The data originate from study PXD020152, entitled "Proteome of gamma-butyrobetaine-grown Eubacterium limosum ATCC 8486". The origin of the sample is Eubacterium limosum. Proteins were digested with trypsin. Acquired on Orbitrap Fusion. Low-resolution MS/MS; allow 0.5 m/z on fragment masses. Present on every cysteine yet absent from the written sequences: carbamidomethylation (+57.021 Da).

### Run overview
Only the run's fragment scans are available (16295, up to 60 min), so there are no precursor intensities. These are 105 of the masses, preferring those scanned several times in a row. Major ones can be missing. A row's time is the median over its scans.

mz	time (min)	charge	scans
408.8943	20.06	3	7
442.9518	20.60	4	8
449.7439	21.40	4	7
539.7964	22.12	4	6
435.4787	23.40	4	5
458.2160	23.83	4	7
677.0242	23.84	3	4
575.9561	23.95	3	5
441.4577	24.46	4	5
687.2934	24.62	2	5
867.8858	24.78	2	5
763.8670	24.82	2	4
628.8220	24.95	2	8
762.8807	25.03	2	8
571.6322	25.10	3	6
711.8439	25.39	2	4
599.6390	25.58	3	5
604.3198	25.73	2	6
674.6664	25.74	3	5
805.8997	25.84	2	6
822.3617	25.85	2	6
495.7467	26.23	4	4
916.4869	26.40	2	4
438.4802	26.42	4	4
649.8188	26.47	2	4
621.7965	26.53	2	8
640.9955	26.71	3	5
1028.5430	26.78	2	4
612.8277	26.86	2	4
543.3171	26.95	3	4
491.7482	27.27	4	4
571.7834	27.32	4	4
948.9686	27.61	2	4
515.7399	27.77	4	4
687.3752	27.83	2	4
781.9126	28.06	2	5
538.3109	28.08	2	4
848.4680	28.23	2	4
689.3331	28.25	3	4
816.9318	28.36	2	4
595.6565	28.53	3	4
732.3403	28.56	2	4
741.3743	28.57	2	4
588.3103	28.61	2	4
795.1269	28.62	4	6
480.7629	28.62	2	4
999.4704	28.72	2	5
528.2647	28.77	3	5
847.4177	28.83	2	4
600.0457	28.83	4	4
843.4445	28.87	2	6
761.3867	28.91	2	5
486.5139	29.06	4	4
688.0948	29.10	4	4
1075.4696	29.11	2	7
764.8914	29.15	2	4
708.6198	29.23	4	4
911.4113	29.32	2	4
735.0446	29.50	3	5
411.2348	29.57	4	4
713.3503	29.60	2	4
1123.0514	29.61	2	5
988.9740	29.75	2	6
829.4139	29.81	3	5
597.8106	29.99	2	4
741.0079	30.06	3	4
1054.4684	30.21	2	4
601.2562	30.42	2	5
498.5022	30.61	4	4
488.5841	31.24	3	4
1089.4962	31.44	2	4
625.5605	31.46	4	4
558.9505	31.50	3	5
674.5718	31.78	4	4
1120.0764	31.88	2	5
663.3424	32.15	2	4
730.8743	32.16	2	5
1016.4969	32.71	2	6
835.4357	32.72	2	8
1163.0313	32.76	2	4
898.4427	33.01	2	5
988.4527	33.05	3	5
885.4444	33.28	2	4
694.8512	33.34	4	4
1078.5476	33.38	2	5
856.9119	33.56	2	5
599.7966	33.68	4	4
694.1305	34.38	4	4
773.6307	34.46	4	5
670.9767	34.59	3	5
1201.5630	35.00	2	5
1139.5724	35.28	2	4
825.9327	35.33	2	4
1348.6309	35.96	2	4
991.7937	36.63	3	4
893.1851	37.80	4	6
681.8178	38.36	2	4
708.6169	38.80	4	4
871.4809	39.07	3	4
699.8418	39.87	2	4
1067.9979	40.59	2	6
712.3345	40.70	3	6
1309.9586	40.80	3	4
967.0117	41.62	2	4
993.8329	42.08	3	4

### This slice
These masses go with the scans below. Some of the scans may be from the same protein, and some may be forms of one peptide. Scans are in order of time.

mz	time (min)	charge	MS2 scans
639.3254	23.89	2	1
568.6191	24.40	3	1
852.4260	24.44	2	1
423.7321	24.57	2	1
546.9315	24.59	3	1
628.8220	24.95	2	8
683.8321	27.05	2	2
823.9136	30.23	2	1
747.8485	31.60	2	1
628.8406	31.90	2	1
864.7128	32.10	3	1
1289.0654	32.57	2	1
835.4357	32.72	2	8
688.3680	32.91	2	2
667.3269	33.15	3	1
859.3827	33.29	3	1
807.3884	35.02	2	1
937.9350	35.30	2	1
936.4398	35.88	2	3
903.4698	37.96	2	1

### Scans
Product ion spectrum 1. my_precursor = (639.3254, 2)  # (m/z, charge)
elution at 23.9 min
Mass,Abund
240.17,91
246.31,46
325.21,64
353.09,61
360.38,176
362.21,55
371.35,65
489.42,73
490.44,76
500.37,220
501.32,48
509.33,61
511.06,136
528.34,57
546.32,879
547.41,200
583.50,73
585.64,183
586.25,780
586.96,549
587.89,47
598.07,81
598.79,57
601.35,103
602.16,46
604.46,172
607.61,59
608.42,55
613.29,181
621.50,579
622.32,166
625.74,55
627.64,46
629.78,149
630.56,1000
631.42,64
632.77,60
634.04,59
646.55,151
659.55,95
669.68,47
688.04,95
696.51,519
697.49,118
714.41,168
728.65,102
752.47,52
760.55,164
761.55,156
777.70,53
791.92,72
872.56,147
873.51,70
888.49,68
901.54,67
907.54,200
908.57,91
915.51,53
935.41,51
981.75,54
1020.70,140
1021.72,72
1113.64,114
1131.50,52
Interpreted peaks:
mz,ion
246.31,y2
360.38,y3
489.42,y4
546.32,y5
659.55,y6
760.55,y7
907.54,y8
1020.70,y9
511.06,y9²⁺
371.35,b3
528.34,y5-H2O
240.17,b2-H2O
500.37,b4-H2O
601.35,b5-H2O
714.41,b6-H2O
901.54,b8-NH3
1113.64,b10-H2O
490.44,a4
630.56,precursor-H2O²⁺
547.41,y5 M+1
602.16,b5-H2O M+1
908.57,y8 M+1
1021.72,y9 M+1
Candidate sequences:
  EQIM[Oxidation]TIGENVK (0.99)

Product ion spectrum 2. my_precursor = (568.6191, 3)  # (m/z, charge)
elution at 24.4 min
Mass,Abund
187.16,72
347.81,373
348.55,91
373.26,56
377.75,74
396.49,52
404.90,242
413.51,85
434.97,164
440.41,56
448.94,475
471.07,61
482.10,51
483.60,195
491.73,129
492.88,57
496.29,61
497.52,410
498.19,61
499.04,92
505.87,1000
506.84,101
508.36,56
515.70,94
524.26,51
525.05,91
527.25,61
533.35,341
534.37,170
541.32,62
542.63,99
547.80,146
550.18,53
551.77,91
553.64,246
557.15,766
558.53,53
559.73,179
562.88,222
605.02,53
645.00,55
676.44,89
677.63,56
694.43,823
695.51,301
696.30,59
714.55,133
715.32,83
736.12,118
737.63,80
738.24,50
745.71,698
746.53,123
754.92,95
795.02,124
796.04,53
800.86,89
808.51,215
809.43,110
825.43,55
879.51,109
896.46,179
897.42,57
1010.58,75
Interpreted peaks:
mz,ion
496.29,y4
694.43,y6
347.81,y6²⁺
808.51,y7
879.51,y8
745.71,y14²⁺
497.52,y14³⁺
795.02,y15²⁺
377.75,b7²⁺
825.43,b8
413.51,b8²⁺
896.46,b9
448.94,b9²⁺
1010.58,b10
505.87,b10²⁺
605.02,b12²⁺
736.12,b14²⁺
676.44,y6-H2O
187.16,a2
562.88,precursor-H2O³⁺
695.51,y6 M+1
809.43,y7 M+1
897.42,b9 M+1
Candidate sequences:
  DVAM[Oxidation]HIAAANPTYVSK (0.99)

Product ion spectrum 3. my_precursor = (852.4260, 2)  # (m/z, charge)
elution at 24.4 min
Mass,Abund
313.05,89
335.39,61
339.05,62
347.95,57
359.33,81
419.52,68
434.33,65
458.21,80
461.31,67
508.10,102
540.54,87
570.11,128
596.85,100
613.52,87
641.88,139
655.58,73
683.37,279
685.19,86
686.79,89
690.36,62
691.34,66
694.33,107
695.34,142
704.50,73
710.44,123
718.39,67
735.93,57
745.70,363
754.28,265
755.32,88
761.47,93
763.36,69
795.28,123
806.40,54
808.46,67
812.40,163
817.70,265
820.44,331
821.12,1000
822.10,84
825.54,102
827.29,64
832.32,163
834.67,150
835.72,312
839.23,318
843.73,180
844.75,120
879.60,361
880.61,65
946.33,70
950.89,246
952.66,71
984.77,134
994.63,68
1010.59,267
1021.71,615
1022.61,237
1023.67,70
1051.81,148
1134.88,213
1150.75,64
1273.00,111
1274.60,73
The same neutral mass as scan 2, at another charge and at about the same time. The peaks in common include that scan's b8, b10, y6, y7, y8, y14²⁺ and y15²⁺.
Interpreted peaks:
mz,ion
694.33,y6
808.46,y7
879.60,y8
1021.71,y10
1134.88,y11
745.70,y14²⁺
795.28,y15²⁺
570.11,b5
683.37,b6
754.28,b7
825.54,b8
1010.59,b10
655.58,a6
843.73,precursor-H2O²⁺
755.32,b7 M+1
880.61,y8 M+1
1022.61,y10 M+1
Candidate sequences:
  DVAM[Oxidation]HIAAANPTYVSK (0.99)

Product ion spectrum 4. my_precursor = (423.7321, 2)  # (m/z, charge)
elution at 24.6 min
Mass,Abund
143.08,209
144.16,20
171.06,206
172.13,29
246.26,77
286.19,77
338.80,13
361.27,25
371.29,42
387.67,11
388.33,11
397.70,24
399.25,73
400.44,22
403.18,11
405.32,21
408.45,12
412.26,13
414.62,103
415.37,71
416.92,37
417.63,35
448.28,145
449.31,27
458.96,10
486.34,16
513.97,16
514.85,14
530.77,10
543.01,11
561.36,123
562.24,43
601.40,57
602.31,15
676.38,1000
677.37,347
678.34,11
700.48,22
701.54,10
Interpreted peaks:
mz,ion
246.26,y2
361.27,y3
448.28,y4
561.36,y5
676.38,y6
171.06,b2
286.19,b3
399.25,b4
486.34,b5
601.40,b6
700.48,b7
143.08,a2
371.29,a4
414.62,precursor-H2O²⁺
400.44,b4 M+1
449.31,y4 M+1
562.24,y5 M+1
602.31,b6 M+1
677.37,y6 M+1
701.54,b7 M+1
Candidate sequences:
  GIDISDVK (0.99)

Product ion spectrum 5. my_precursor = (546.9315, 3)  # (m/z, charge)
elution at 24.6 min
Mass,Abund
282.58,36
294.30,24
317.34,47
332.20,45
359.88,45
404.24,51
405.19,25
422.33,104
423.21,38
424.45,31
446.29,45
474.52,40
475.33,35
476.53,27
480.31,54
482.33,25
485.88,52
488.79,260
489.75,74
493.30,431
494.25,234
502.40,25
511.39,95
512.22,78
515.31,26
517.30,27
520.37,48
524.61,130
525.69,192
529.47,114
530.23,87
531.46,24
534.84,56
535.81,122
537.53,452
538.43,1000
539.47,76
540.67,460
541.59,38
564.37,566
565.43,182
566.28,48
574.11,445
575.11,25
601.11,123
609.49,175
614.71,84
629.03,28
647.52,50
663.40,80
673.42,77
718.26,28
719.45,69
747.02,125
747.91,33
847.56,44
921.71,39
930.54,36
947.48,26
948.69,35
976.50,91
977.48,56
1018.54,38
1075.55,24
Interpreted peaks:
mz,ion
294.30,y2
422.33,y3
493.30,y4
564.37,y5
663.40,y6
847.56,b7
976.50,b8
488.79,b8²⁺
1075.55,b9
538.43,b9²⁺
574.11,b10²⁺
609.49,b11²⁺
673.42,b12²⁺
404.24,y3-H2O
482.33,b4-H2O
529.47,b9-H2O²⁺
747.02,b13²⁺ or y13-H2O²⁺
540.67,precursor-H2O³⁺
423.21,y3 M+1
565.43,y5 M+1
977.48,b8 M+1
Candidate sequences:
  KQENFAEEVAAQM[Oxidation]K (0.99)

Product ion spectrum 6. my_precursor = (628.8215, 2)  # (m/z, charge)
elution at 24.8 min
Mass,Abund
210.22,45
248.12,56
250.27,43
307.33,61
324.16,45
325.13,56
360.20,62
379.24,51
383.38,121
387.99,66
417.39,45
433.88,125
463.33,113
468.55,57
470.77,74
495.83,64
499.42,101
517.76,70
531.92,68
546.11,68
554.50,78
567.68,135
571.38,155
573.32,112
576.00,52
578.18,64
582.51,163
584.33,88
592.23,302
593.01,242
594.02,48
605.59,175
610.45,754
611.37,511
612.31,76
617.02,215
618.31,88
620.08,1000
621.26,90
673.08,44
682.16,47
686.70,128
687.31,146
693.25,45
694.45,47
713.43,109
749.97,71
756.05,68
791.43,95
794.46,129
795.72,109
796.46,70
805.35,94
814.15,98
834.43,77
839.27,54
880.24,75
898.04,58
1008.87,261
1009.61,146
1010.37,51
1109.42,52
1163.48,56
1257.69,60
Interpreted peaks:
mz,ion
248.12,y2
592.23,y6
794.46,y8
463.33,b4
1009.61,b10
360.20,y3-NH3
417.39,y4-NH3
805.35,b8-H2O
620.08,precursor-H2O²⁺
Candidate sequences:
  TFTITTSAGETK (0.99)

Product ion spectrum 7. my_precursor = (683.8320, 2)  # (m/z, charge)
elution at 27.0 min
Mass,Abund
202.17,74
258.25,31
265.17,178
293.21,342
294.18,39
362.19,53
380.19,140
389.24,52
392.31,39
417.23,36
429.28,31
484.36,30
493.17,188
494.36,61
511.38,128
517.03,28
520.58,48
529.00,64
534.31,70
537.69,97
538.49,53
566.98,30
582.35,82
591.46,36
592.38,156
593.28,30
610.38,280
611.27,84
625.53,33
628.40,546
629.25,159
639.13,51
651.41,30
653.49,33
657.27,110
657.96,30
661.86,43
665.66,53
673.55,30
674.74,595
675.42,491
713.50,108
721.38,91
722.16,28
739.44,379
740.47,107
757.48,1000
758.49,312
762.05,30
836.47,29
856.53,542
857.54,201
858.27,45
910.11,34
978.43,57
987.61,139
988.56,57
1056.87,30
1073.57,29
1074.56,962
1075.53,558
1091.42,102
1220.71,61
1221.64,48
Interpreted peaks:
mz,ion
389.24,y3
628.40,y6
757.48,y7
856.53,y8
987.61,y9
1074.56,y10
293.21,b2
380.19,b3
511.38,b4
739.44,b6
836.47,b7
978.43,b9
1091.42,b10
1220.71,b11
258.25,y2-H2O
362.19,b3-H2O
493.17,b4-H2O
592.38,b5-H2O
721.38,b6-H2O
1073.57,b10-H2O
265.17,a2
582.35,a5
610.38,b5 or y6-H2O
674.74,precursor-H2O²⁺
593.28,b5-H2O M+1
629.25,y6 M+1
758.49,y7 M+1
857.54,y8 M+1
988.56,y9 M+1
1075.53,y10 M+1
1221.64,b11 M+1
Candidate sequences:
  YESMVEPAALEK (0.99)

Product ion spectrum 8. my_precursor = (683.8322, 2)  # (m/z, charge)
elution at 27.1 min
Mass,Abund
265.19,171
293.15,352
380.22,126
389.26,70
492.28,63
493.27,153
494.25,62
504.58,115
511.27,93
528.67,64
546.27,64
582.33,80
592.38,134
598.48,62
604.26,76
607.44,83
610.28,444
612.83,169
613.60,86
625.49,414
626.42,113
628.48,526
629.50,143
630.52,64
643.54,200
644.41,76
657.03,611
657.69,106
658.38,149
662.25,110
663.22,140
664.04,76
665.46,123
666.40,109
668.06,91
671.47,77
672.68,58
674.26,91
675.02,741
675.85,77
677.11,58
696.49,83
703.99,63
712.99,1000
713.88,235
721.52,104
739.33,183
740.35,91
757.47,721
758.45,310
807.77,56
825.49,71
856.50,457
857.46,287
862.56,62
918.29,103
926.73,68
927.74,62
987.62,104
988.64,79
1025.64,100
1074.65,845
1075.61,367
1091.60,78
The same precursor as scan 7 and at about the same time. Recurring here: scan 7's b6, b10, y3, y6, y7, y8, y9 and y10.
Interpreted peaks:
mz,ion
389.26,y3
628.48,y6
757.47,y7
856.50,y8
987.62,y9
1074.65,y10
293.15,b2
380.22,b3
511.27,b4
610.28,b5
739.33,b6
1091.60,b10
493.27,b4-H2O
592.38,b5-H2O
265.19,a2
582.33,a5
675.02,precursor-H2O²⁺
494.25,b4-H2O M+1
629.50,y6 M+1
740.35,b6 M+1
758.45,y7 M+1
857.46,y8 M+1
988.64,y9 M+1
1075.61,y10 M+1
Candidate sequences:
  YESMVEPAALEK (0.99)

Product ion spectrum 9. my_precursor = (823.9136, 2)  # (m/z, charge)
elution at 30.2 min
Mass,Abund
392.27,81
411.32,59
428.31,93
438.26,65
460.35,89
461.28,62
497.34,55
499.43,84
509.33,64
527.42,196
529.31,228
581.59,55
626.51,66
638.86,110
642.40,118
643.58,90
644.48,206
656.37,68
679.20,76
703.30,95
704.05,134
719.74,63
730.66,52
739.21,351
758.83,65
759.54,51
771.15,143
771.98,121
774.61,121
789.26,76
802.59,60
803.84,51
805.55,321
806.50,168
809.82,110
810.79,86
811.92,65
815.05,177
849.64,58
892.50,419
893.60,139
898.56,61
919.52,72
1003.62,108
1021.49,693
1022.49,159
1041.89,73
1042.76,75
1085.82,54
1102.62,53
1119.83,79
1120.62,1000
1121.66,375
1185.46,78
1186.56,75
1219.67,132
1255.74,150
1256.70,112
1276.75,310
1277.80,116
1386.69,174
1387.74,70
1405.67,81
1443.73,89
Interpreted peaks:
mz,ion
392.27,y4
529.31,y5
642.40,y6
805.55,y7
892.50,y8
1021.49,y9
1120.62,y10
1219.67,y11
1276.75,y12
638.86,y12²⁺
1405.67,y13
739.21,y14²⁺
774.61,y15²⁺
428.31,b5
527.42,b6
626.51,b7
1255.74,b12
1386.69,b13
1443.73,b14
1003.62,y9-H2O
1102.62,y10-H2O
509.33,b6-H2O
499.43,a6
815.05,precursor-H2O²⁺
806.50,y7 M+1
893.60,y8 M+1
1022.49,y9 M+1
1121.66,y10 M+1
1256.70,b12 M+1
1277.80,y12 M+1
Candidate sequences:
  VAAEGVVESYIHMGGK (0.99)

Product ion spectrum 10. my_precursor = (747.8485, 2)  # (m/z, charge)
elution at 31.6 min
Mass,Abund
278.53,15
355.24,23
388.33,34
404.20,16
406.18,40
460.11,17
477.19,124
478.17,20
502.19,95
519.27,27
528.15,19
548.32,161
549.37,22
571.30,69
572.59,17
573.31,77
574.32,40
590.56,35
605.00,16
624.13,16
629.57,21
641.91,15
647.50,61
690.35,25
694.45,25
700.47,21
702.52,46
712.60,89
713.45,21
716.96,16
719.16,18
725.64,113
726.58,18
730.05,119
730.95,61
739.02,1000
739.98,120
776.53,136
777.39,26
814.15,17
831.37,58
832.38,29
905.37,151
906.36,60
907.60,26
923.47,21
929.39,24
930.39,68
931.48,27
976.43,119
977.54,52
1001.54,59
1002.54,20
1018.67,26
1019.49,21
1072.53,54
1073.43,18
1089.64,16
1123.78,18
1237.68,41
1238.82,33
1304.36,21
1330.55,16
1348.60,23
Interpreted peaks:
mz,ion
406.18,y3
477.19,y4
548.32,y5
647.50,y6
776.53,y7
905.37,y8
976.43,y9
1237.68,y11
519.27,b4
388.33,y3-H2O
355.24,b3-NH3
502.19,b4-NH3
573.31,b5-NH3
831.37,b7-NH3
929.39,b8-H2O
930.39,b8-NH3
1001.54,b9-NH3
1072.53,b10-NH3
739.02,precursor-H2O²⁺
478.17,y4 M+1
549.37,y5 M+1
777.39,y7 M+1
832.38,b7-NH3 M+1
906.36,y8 M+1
931.48,b8-NH3 M+1
977.54,y9 M+1
1002.54,b9-NH3 M+1
1073.43,b10-NH3 M+1
1238.82,y11 M+1
Candidate sequences:
  QENFAEEVAAQMK (0.99)

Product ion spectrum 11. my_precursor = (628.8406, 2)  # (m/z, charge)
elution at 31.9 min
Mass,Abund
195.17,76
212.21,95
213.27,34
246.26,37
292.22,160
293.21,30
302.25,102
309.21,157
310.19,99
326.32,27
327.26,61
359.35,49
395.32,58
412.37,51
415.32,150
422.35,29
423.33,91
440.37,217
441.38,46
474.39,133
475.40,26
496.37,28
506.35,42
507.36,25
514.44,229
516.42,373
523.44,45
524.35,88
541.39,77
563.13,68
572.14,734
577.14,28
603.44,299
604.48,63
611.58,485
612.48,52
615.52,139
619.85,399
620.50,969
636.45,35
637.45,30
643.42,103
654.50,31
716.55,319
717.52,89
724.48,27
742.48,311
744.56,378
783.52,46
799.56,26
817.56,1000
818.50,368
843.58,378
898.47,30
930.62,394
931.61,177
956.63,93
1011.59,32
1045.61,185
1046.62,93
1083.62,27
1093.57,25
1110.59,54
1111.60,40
Interpreted peaks:
mz,ion
246.26,y2
359.35,y3
474.39,y4
603.44,y5
302.25,y5²⁺
716.55,y6
817.56,y7
930.62,y8
1045.61,y9
572.14,y10²⁺
212.21,b2
327.26,b3
440.37,b4
541.39,b5
654.50,b6
783.52,b7
898.47,b8
1011.59,b9
1110.59,b10
799.56,y7-H2O
514.44,y9-H2O²⁺
195.17,b2-NH3
309.21,b3-H2O
422.35,b4-H2O
423.33,b4-NH3
524.35,b5-NH3
636.45,b6-H2O
1093.57,b10-NH3
412.37,a4
619.85,precursor-H2O²⁺
441.38,b4 M+1
475.40,y4 M+1
604.48,y5 M+1
717.52,y6 M+1
818.50,y7 M+1
931.61,y8 M+1
1046.62,y9 M+1
1111.60,b10 M+1
Candidate sequences:
  NPDITIEDLVK (0.99)

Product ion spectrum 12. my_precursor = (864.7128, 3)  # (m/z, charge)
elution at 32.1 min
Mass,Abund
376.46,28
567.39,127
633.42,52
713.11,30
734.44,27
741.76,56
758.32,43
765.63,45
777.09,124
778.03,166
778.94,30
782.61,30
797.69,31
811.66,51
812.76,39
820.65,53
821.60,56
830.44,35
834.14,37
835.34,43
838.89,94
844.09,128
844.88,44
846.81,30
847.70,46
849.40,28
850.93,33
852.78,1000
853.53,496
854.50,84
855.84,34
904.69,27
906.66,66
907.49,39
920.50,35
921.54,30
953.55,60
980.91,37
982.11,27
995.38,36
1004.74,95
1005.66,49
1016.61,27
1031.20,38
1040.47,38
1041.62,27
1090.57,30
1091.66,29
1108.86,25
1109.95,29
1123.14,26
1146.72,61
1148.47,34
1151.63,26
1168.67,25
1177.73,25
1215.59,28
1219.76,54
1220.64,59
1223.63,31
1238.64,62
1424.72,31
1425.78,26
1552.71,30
Interpreted peaks:
mz,ion
567.39,y4
852.78,y7
953.55,y8
1040.47,y9
1168.67,y11
734.44,y13²⁺
778.03,y14²⁺
821.60,y15²⁺
1108.86,y21²⁺
376.46,b3
1151.63,y11-NH3
1041.62,y9 M+1
Candidate sequences:
  MMIANATGCSSIWGASTPSTPYCK with an M+1 precursor (0.75)

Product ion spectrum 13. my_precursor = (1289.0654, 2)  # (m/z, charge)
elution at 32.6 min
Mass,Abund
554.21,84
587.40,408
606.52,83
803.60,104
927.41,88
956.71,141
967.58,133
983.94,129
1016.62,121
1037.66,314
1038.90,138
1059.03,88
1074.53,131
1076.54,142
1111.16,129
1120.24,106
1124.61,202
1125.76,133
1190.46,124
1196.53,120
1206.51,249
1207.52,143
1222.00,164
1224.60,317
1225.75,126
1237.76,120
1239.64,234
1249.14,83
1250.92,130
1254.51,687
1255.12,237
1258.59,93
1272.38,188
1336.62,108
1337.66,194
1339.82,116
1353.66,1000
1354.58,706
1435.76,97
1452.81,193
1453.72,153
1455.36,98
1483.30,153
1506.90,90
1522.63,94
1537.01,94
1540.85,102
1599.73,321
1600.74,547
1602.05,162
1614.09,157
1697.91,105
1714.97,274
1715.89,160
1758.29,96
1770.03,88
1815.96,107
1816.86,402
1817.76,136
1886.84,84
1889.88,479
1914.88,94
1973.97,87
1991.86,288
Interpreted peaks:
mz,ion
587.40,y5
803.60,y7
1037.66,y9
1124.61,y10
1239.64,y11
1353.66,y12
1452.81,y13
1599.73,y14
1714.97,y15
1815.96,y16
1914.88,y17
1059.03,y19²⁺
1224.60,b11
1453.72,b13
1540.85,b14
1889.88,b17
1336.62,y12-NH3
1973.97,b18-NH3
1435.76,y13-NH3 or b13-H2O
1125.76,y10 M+1
1225.75,b11 M+1
1354.58,y12 M+1
1715.89,y15 M+1
Candidate sequences:
  LMDTSDVTDFVNN[Deamidated]SAYDTPDLDK (0.85)
  LMDTSDVTDFVN[Deamidated]NSAYDTPDLDK (0.15)
Positional isomers that this scan does not fully resolve.

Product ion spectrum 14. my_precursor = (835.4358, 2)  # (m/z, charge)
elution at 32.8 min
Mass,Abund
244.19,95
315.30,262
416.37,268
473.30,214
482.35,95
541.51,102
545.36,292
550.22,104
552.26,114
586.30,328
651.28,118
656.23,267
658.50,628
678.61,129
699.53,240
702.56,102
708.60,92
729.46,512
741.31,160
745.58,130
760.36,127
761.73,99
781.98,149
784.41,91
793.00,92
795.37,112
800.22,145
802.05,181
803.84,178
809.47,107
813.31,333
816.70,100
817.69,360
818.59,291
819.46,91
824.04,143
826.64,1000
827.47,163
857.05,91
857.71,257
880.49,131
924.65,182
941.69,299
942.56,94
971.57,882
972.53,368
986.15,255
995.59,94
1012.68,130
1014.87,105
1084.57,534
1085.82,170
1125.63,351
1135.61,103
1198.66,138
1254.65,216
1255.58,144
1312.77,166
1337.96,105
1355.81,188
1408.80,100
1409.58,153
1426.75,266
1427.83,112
Interpreted peaks:
mz,ion
244.19,y2
315.30,y3
416.37,y4
545.36,y5
658.50,y6
729.46,y7
971.57,y9
1084.57,y10
1312.77,y12
473.30,b4
586.30,b5
699.53,b6
813.31,b7
1012.68,b9
1125.63,b10
1254.65,b11
1355.81,b12
1426.75,b13
795.37,b7-H2O
995.59,b9-NH3
1408.80,b13-H2O
826.64,precursor-H2O²⁺
972.53,y9 M+1
1255.58,b11 M+1
1427.83,b13 M+1
Candidate sequences:
  IDEDLLNQALETAPK (0.99)

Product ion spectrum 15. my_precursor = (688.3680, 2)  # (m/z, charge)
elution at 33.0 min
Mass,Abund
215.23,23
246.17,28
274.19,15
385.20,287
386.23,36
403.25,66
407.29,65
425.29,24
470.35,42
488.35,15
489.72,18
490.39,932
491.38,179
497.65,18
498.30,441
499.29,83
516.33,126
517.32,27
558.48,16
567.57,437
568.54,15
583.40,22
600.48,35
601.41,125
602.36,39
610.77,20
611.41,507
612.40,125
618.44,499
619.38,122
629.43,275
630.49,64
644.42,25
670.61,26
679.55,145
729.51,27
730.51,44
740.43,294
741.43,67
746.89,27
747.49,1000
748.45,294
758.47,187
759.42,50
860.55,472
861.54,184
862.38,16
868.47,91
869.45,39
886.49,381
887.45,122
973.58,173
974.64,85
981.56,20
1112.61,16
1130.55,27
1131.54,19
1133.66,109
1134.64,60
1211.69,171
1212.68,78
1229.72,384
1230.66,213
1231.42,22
Interpreted peaks:
mz,ion
246.17,y2
490.39,y4
618.44,y5
747.49,y6
860.55,y7
973.58,y8
1133.66,y9
567.57,y9²⁺
403.25,b3
516.33,b4
629.43,b5
758.47,b6
886.49,b7
1130.55,b9
1229.72,b10
600.48,y5-H2O
729.51,y6-H2O
385.20,b3-H2O
498.30,b4-H2O
611.41,b5-H2O
740.43,b6-H2O
868.47,b7-H2O
1112.61,b9-H2O
1211.69,b10-H2O
215.23,a2
601.41,y5-NH3 or a5
679.55,precursor-H2O²⁺
491.38,y4 M+1
499.29,b4-H2O M+1
517.32,b4 M+1
612.40,b5-H2O M+1
619.38,y5 M+1
630.49,b5 M+1
748.45,y6 M+1
759.42,b6 M+1
861.54,y7 M+1
887.45,b7 M+1
974.64,y8 M+1
1131.54,b9 M+1
1134.64,y9 M+1
1230.66,b10 M+1
Candidate sequences:
  EICLLEQPFVK (0.99)

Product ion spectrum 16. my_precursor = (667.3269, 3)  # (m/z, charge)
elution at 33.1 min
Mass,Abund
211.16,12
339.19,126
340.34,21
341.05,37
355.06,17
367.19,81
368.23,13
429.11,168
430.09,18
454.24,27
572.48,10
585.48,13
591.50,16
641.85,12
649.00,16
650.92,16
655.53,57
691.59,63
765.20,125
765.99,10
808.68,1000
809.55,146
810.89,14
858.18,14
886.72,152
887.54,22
Interpreted peaks:
mz,ion
691.59,y11²⁺
765.20,y12²⁺
808.68,y13²⁺
886.72,y15²⁺
367.19,b4-H2O
454.24,b5-H2O
368.23,b4-H2O M+1
Candidate sequences:
  EVGVSFDCEEALEIFKK (0.90)

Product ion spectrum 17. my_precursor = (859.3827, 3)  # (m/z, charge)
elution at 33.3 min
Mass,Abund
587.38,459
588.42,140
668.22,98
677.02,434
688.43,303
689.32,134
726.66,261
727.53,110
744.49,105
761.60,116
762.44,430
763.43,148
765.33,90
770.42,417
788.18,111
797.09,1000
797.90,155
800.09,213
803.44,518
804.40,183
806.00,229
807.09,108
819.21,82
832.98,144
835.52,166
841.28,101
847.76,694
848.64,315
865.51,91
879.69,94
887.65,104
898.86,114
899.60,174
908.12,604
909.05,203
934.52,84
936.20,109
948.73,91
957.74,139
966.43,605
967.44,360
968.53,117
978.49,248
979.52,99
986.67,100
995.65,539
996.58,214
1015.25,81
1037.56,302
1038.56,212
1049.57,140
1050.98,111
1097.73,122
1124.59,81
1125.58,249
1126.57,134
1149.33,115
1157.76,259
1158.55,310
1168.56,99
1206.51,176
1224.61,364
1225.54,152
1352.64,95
Compared with scan 13, this peptide measures about 0.99 Da lighter. The peaks in common include that scan's b11, y5, y7, y9 and y10.
Interpreted peaks:
mz,ion
587.38,y5
688.43,y6
803.44,y7
966.43,y8
1037.56,y9
1124.59,y10
1352.64,y12
677.02,y12²⁺
800.09,y14²⁺
908.12,y16²⁺
957.74,y17²⁺
1015.25,y18²⁺
762.44,b7
978.49,b9
1125.58,b10
1224.61,b11
770.42,b14²⁺
806.00,b15²⁺
887.65,b16²⁺
995.65,b18²⁺
797.09,b15-H2O²⁺
986.67,b18-H2O²⁺
588.42,y5 M+1
689.32,y6 M+1
763.43,b7 M+1
804.40,y7 M+1
967.44,y8 M+1
979.52,b9 M+1
1038.56,y9 M+1
1126.57,b10 M+1
1225.54,b11 M+1
Candidate sequences:
  LMDTSDVTDFVNNSAYDTPDLDK (0.99)

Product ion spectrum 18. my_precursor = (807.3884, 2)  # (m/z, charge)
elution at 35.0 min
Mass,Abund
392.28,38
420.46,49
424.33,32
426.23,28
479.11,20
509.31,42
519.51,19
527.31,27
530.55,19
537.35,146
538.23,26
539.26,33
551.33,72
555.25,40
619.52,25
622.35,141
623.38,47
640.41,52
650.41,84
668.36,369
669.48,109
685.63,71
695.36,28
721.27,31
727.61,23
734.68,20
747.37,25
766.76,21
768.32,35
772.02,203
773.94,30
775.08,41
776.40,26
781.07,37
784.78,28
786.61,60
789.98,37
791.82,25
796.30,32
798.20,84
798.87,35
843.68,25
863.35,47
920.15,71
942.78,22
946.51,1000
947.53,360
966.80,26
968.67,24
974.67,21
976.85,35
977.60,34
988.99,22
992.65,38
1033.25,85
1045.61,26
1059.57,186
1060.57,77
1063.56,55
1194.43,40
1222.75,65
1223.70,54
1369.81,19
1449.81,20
Interpreted peaks:
mz,ion
551.33,y4
622.35,y5
946.51,y8
1059.57,y9
1222.75,y10
1369.81,y11
392.28,b3
555.25,b4
668.36,b5
992.65,b8
1063.56,b9
537.35,b4-H2O
650.41,b5-H2O
747.37,b6-H2O
1045.61,b9-H2O
527.31,a4
640.41,a5
798.20,precursor-H2O²⁺
623.38,y5 M+1
669.48,b5 M+1
947.53,y8 M+1
1060.57,y9 M+1
1223.70,y10 M+1
Candidate sequences:
  EDFYLPQVAMCLK (0.99)

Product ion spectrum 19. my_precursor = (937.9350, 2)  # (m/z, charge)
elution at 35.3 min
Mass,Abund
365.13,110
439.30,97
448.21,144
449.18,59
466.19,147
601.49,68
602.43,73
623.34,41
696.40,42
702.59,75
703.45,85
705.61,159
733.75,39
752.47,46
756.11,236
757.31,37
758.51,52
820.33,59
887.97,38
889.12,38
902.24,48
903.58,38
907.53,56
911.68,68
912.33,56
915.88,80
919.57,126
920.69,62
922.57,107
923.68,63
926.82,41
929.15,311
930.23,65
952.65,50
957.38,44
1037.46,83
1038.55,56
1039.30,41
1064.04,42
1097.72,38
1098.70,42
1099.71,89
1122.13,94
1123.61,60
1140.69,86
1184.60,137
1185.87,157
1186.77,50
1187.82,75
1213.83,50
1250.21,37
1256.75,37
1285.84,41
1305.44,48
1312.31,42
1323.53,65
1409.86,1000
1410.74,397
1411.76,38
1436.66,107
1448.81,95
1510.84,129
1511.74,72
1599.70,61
Interpreted peaks:
mz,ion
439.30,y3
623.34,y5
752.47,y6
922.57,y8
1037.46,y9
1184.60,y10
1409.86,y12
705.61,y12²⁺
1510.84,y13
756.11,y13²⁺
365.13,b3
466.19,b4
1123.61,b10
1323.53,b12
1436.66,b13
1599.70,b14
448.21,b4-H2O
820.33,b7-H2O
1305.44,b12-H2O
929.15,precursor-H2O²⁺
449.18,b4-H2O M+1
923.68,y8 M+1
1038.55,y9 M+1
1410.74,y12 M+1
1511.74,y13 M+1
Candidate sequences:
  CGFTPQFDGLEALYEK (0.99)

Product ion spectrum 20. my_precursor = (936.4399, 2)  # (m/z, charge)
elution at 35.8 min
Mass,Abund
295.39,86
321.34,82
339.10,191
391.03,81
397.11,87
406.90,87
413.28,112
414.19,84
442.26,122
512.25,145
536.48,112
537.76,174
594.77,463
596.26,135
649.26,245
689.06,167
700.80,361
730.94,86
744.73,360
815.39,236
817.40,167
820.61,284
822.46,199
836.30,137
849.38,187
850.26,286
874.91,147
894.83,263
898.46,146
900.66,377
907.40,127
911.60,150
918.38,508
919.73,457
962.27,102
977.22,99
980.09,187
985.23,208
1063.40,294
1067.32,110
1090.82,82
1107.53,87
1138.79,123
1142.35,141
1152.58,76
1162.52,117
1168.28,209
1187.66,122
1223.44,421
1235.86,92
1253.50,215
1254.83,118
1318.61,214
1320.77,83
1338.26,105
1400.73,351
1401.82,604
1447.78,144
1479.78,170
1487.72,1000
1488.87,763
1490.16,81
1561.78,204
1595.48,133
Relative to scan 16, this peptide measures about 128.09 Da lighter. Shifted by that mass, divided by the ion's charge: scan 16's y12²⁺ to 700.80 (y11²⁺ here), y13²⁺ to 744.73 (y12²⁺ here), y15²⁺ to 822.46 (y14²⁺ here).
Interpreted peaks:
mz,ion
536.48,y4
649.26,y5
849.38,y7
1138.79,y9
1253.50,y10
1400.73,y11
700.80,y11²⁺
1487.72,y12
744.73,y12²⁺
822.46,y14²⁺
1152.58,b10
1223.44,b11
1318.61,b12-H2O
1488.87,y12 M+1
Candidate sequences:
  EVGVSFDCEEALEIFK (0.99)

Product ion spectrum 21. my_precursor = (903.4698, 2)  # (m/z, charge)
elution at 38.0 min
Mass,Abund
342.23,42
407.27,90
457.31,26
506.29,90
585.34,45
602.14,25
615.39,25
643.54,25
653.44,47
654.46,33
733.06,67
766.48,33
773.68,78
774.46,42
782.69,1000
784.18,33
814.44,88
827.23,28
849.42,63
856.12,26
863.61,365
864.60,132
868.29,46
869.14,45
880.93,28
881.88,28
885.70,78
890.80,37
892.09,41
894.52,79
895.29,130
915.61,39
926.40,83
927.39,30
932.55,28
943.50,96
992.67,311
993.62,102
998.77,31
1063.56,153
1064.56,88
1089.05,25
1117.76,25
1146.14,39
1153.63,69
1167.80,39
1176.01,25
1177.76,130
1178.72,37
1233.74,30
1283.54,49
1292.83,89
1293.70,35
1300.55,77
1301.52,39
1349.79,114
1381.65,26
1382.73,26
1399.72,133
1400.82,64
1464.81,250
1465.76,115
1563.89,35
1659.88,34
Interpreted peaks:
mz,ion
407.27,y3
506.29,y4
653.44,y5
766.48,y6
863.61,y7
992.67,y8
1063.56,y9
1177.76,y10
1292.83,y11
1349.79,y12
1464.81,y13
733.06,y13²⁺
1563.89,y14
782.69,y14²⁺
342.23,b3
457.31,b4
814.44,b8
943.50,b9
1153.63,b11
1300.55,b12
1399.72,b13
1659.88,b15
926.40,b9-NH3
1381.65,b13-H2O
894.52,precursor-H2O²⁺
895.29,precursor-NH3²⁺
864.60,y7 M+1
927.39,b9-NH3 M+1
993.62,y8 M+1
1064.56,y9 M+1
1178.72,y10 M+1
1293.70,y11 M+1
1301.52,b12 M+1
1400.82,b13 M+1
1465.76,y13 M+1
Candidate sequences:
  IEVN[Deamidated]GDNAEPLFVFLK (0.99)

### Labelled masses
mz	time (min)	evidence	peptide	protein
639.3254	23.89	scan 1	EQIM[Oxidation]TIGENVK	tsf
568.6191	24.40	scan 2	DVAM[Oxidation]HIAAANPTYVSK	tsf
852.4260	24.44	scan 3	DVAM[Oxidation]HIAAANPTYVSK	tsf
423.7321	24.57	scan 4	GIDISDVK	mtpB
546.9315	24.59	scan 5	KQENFAEEVAAQM[Oxidation]K	tsf
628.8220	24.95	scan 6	TFTITTSAGETK	mtpB
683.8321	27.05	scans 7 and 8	YESMVEPAALEK	Glutathione peroxidase (A0ABT5UP89)
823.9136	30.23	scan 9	VAAEGVVESYIHMGGK	tsf
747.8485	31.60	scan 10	QENFAEEVAAQMK	tsf
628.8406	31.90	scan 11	NPDITIEDLVK	tsf
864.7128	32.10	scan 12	MMIANATGCSSIWGASTPSTPYCK with an M+1 precursor (uncertain)	nifJ, if the peptide is right
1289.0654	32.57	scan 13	LMDTSDVTDFVNN[Deamidated]SAYDTPDLDK (site uncertain)	mtpB
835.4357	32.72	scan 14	IDEDLLNQALETAPK	mtpB
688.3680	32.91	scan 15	EICLLEQPFVK	tsf
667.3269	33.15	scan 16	EVGVSFDCEEALEIFKK	mtpB
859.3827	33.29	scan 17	LMDTSDVTDFVNNSAYDTPDLDK	mtpB
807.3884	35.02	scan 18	EDFYLPQVAMCLK	mtpB
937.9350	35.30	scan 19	CGFTPQFDGLEALYEK	Glutathione peroxidase (A0ABT5UP89)
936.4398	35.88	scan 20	EVGVSFDCEEALEIFK	mtpB
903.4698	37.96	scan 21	IEVN[Deamidated]GDNAEPLFVFLK	Glutathione peroxidase (A0ABT5UP89)

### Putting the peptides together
- Scans 1, 2, 3, 5, 9, 10, 11 and 15: 7 peptides of Elongation factor Ts (tsf, A0AAC9QXP3). These scans cover residues 53-68, 94-109, 152-184 and 200-213 of its 213 residues.
- Scans 4, 6, 13, 14, 16, 17, 18 and 20: 7 peptides of Proline betaine:corrinoid methyltransferase (mtpB, P0DX09). These scans cover residues 30-46, 58-84, 123-145, 148-160 and 387-394 of its 485 residues.
- Scans 7, 8, 19 and 21: 3 peptides of Glutathione peroxidase (PTZ04_10935, A0ABT5UP89). These scans cover residues 36-51, 96-111 and 165-176 of its 182 residues.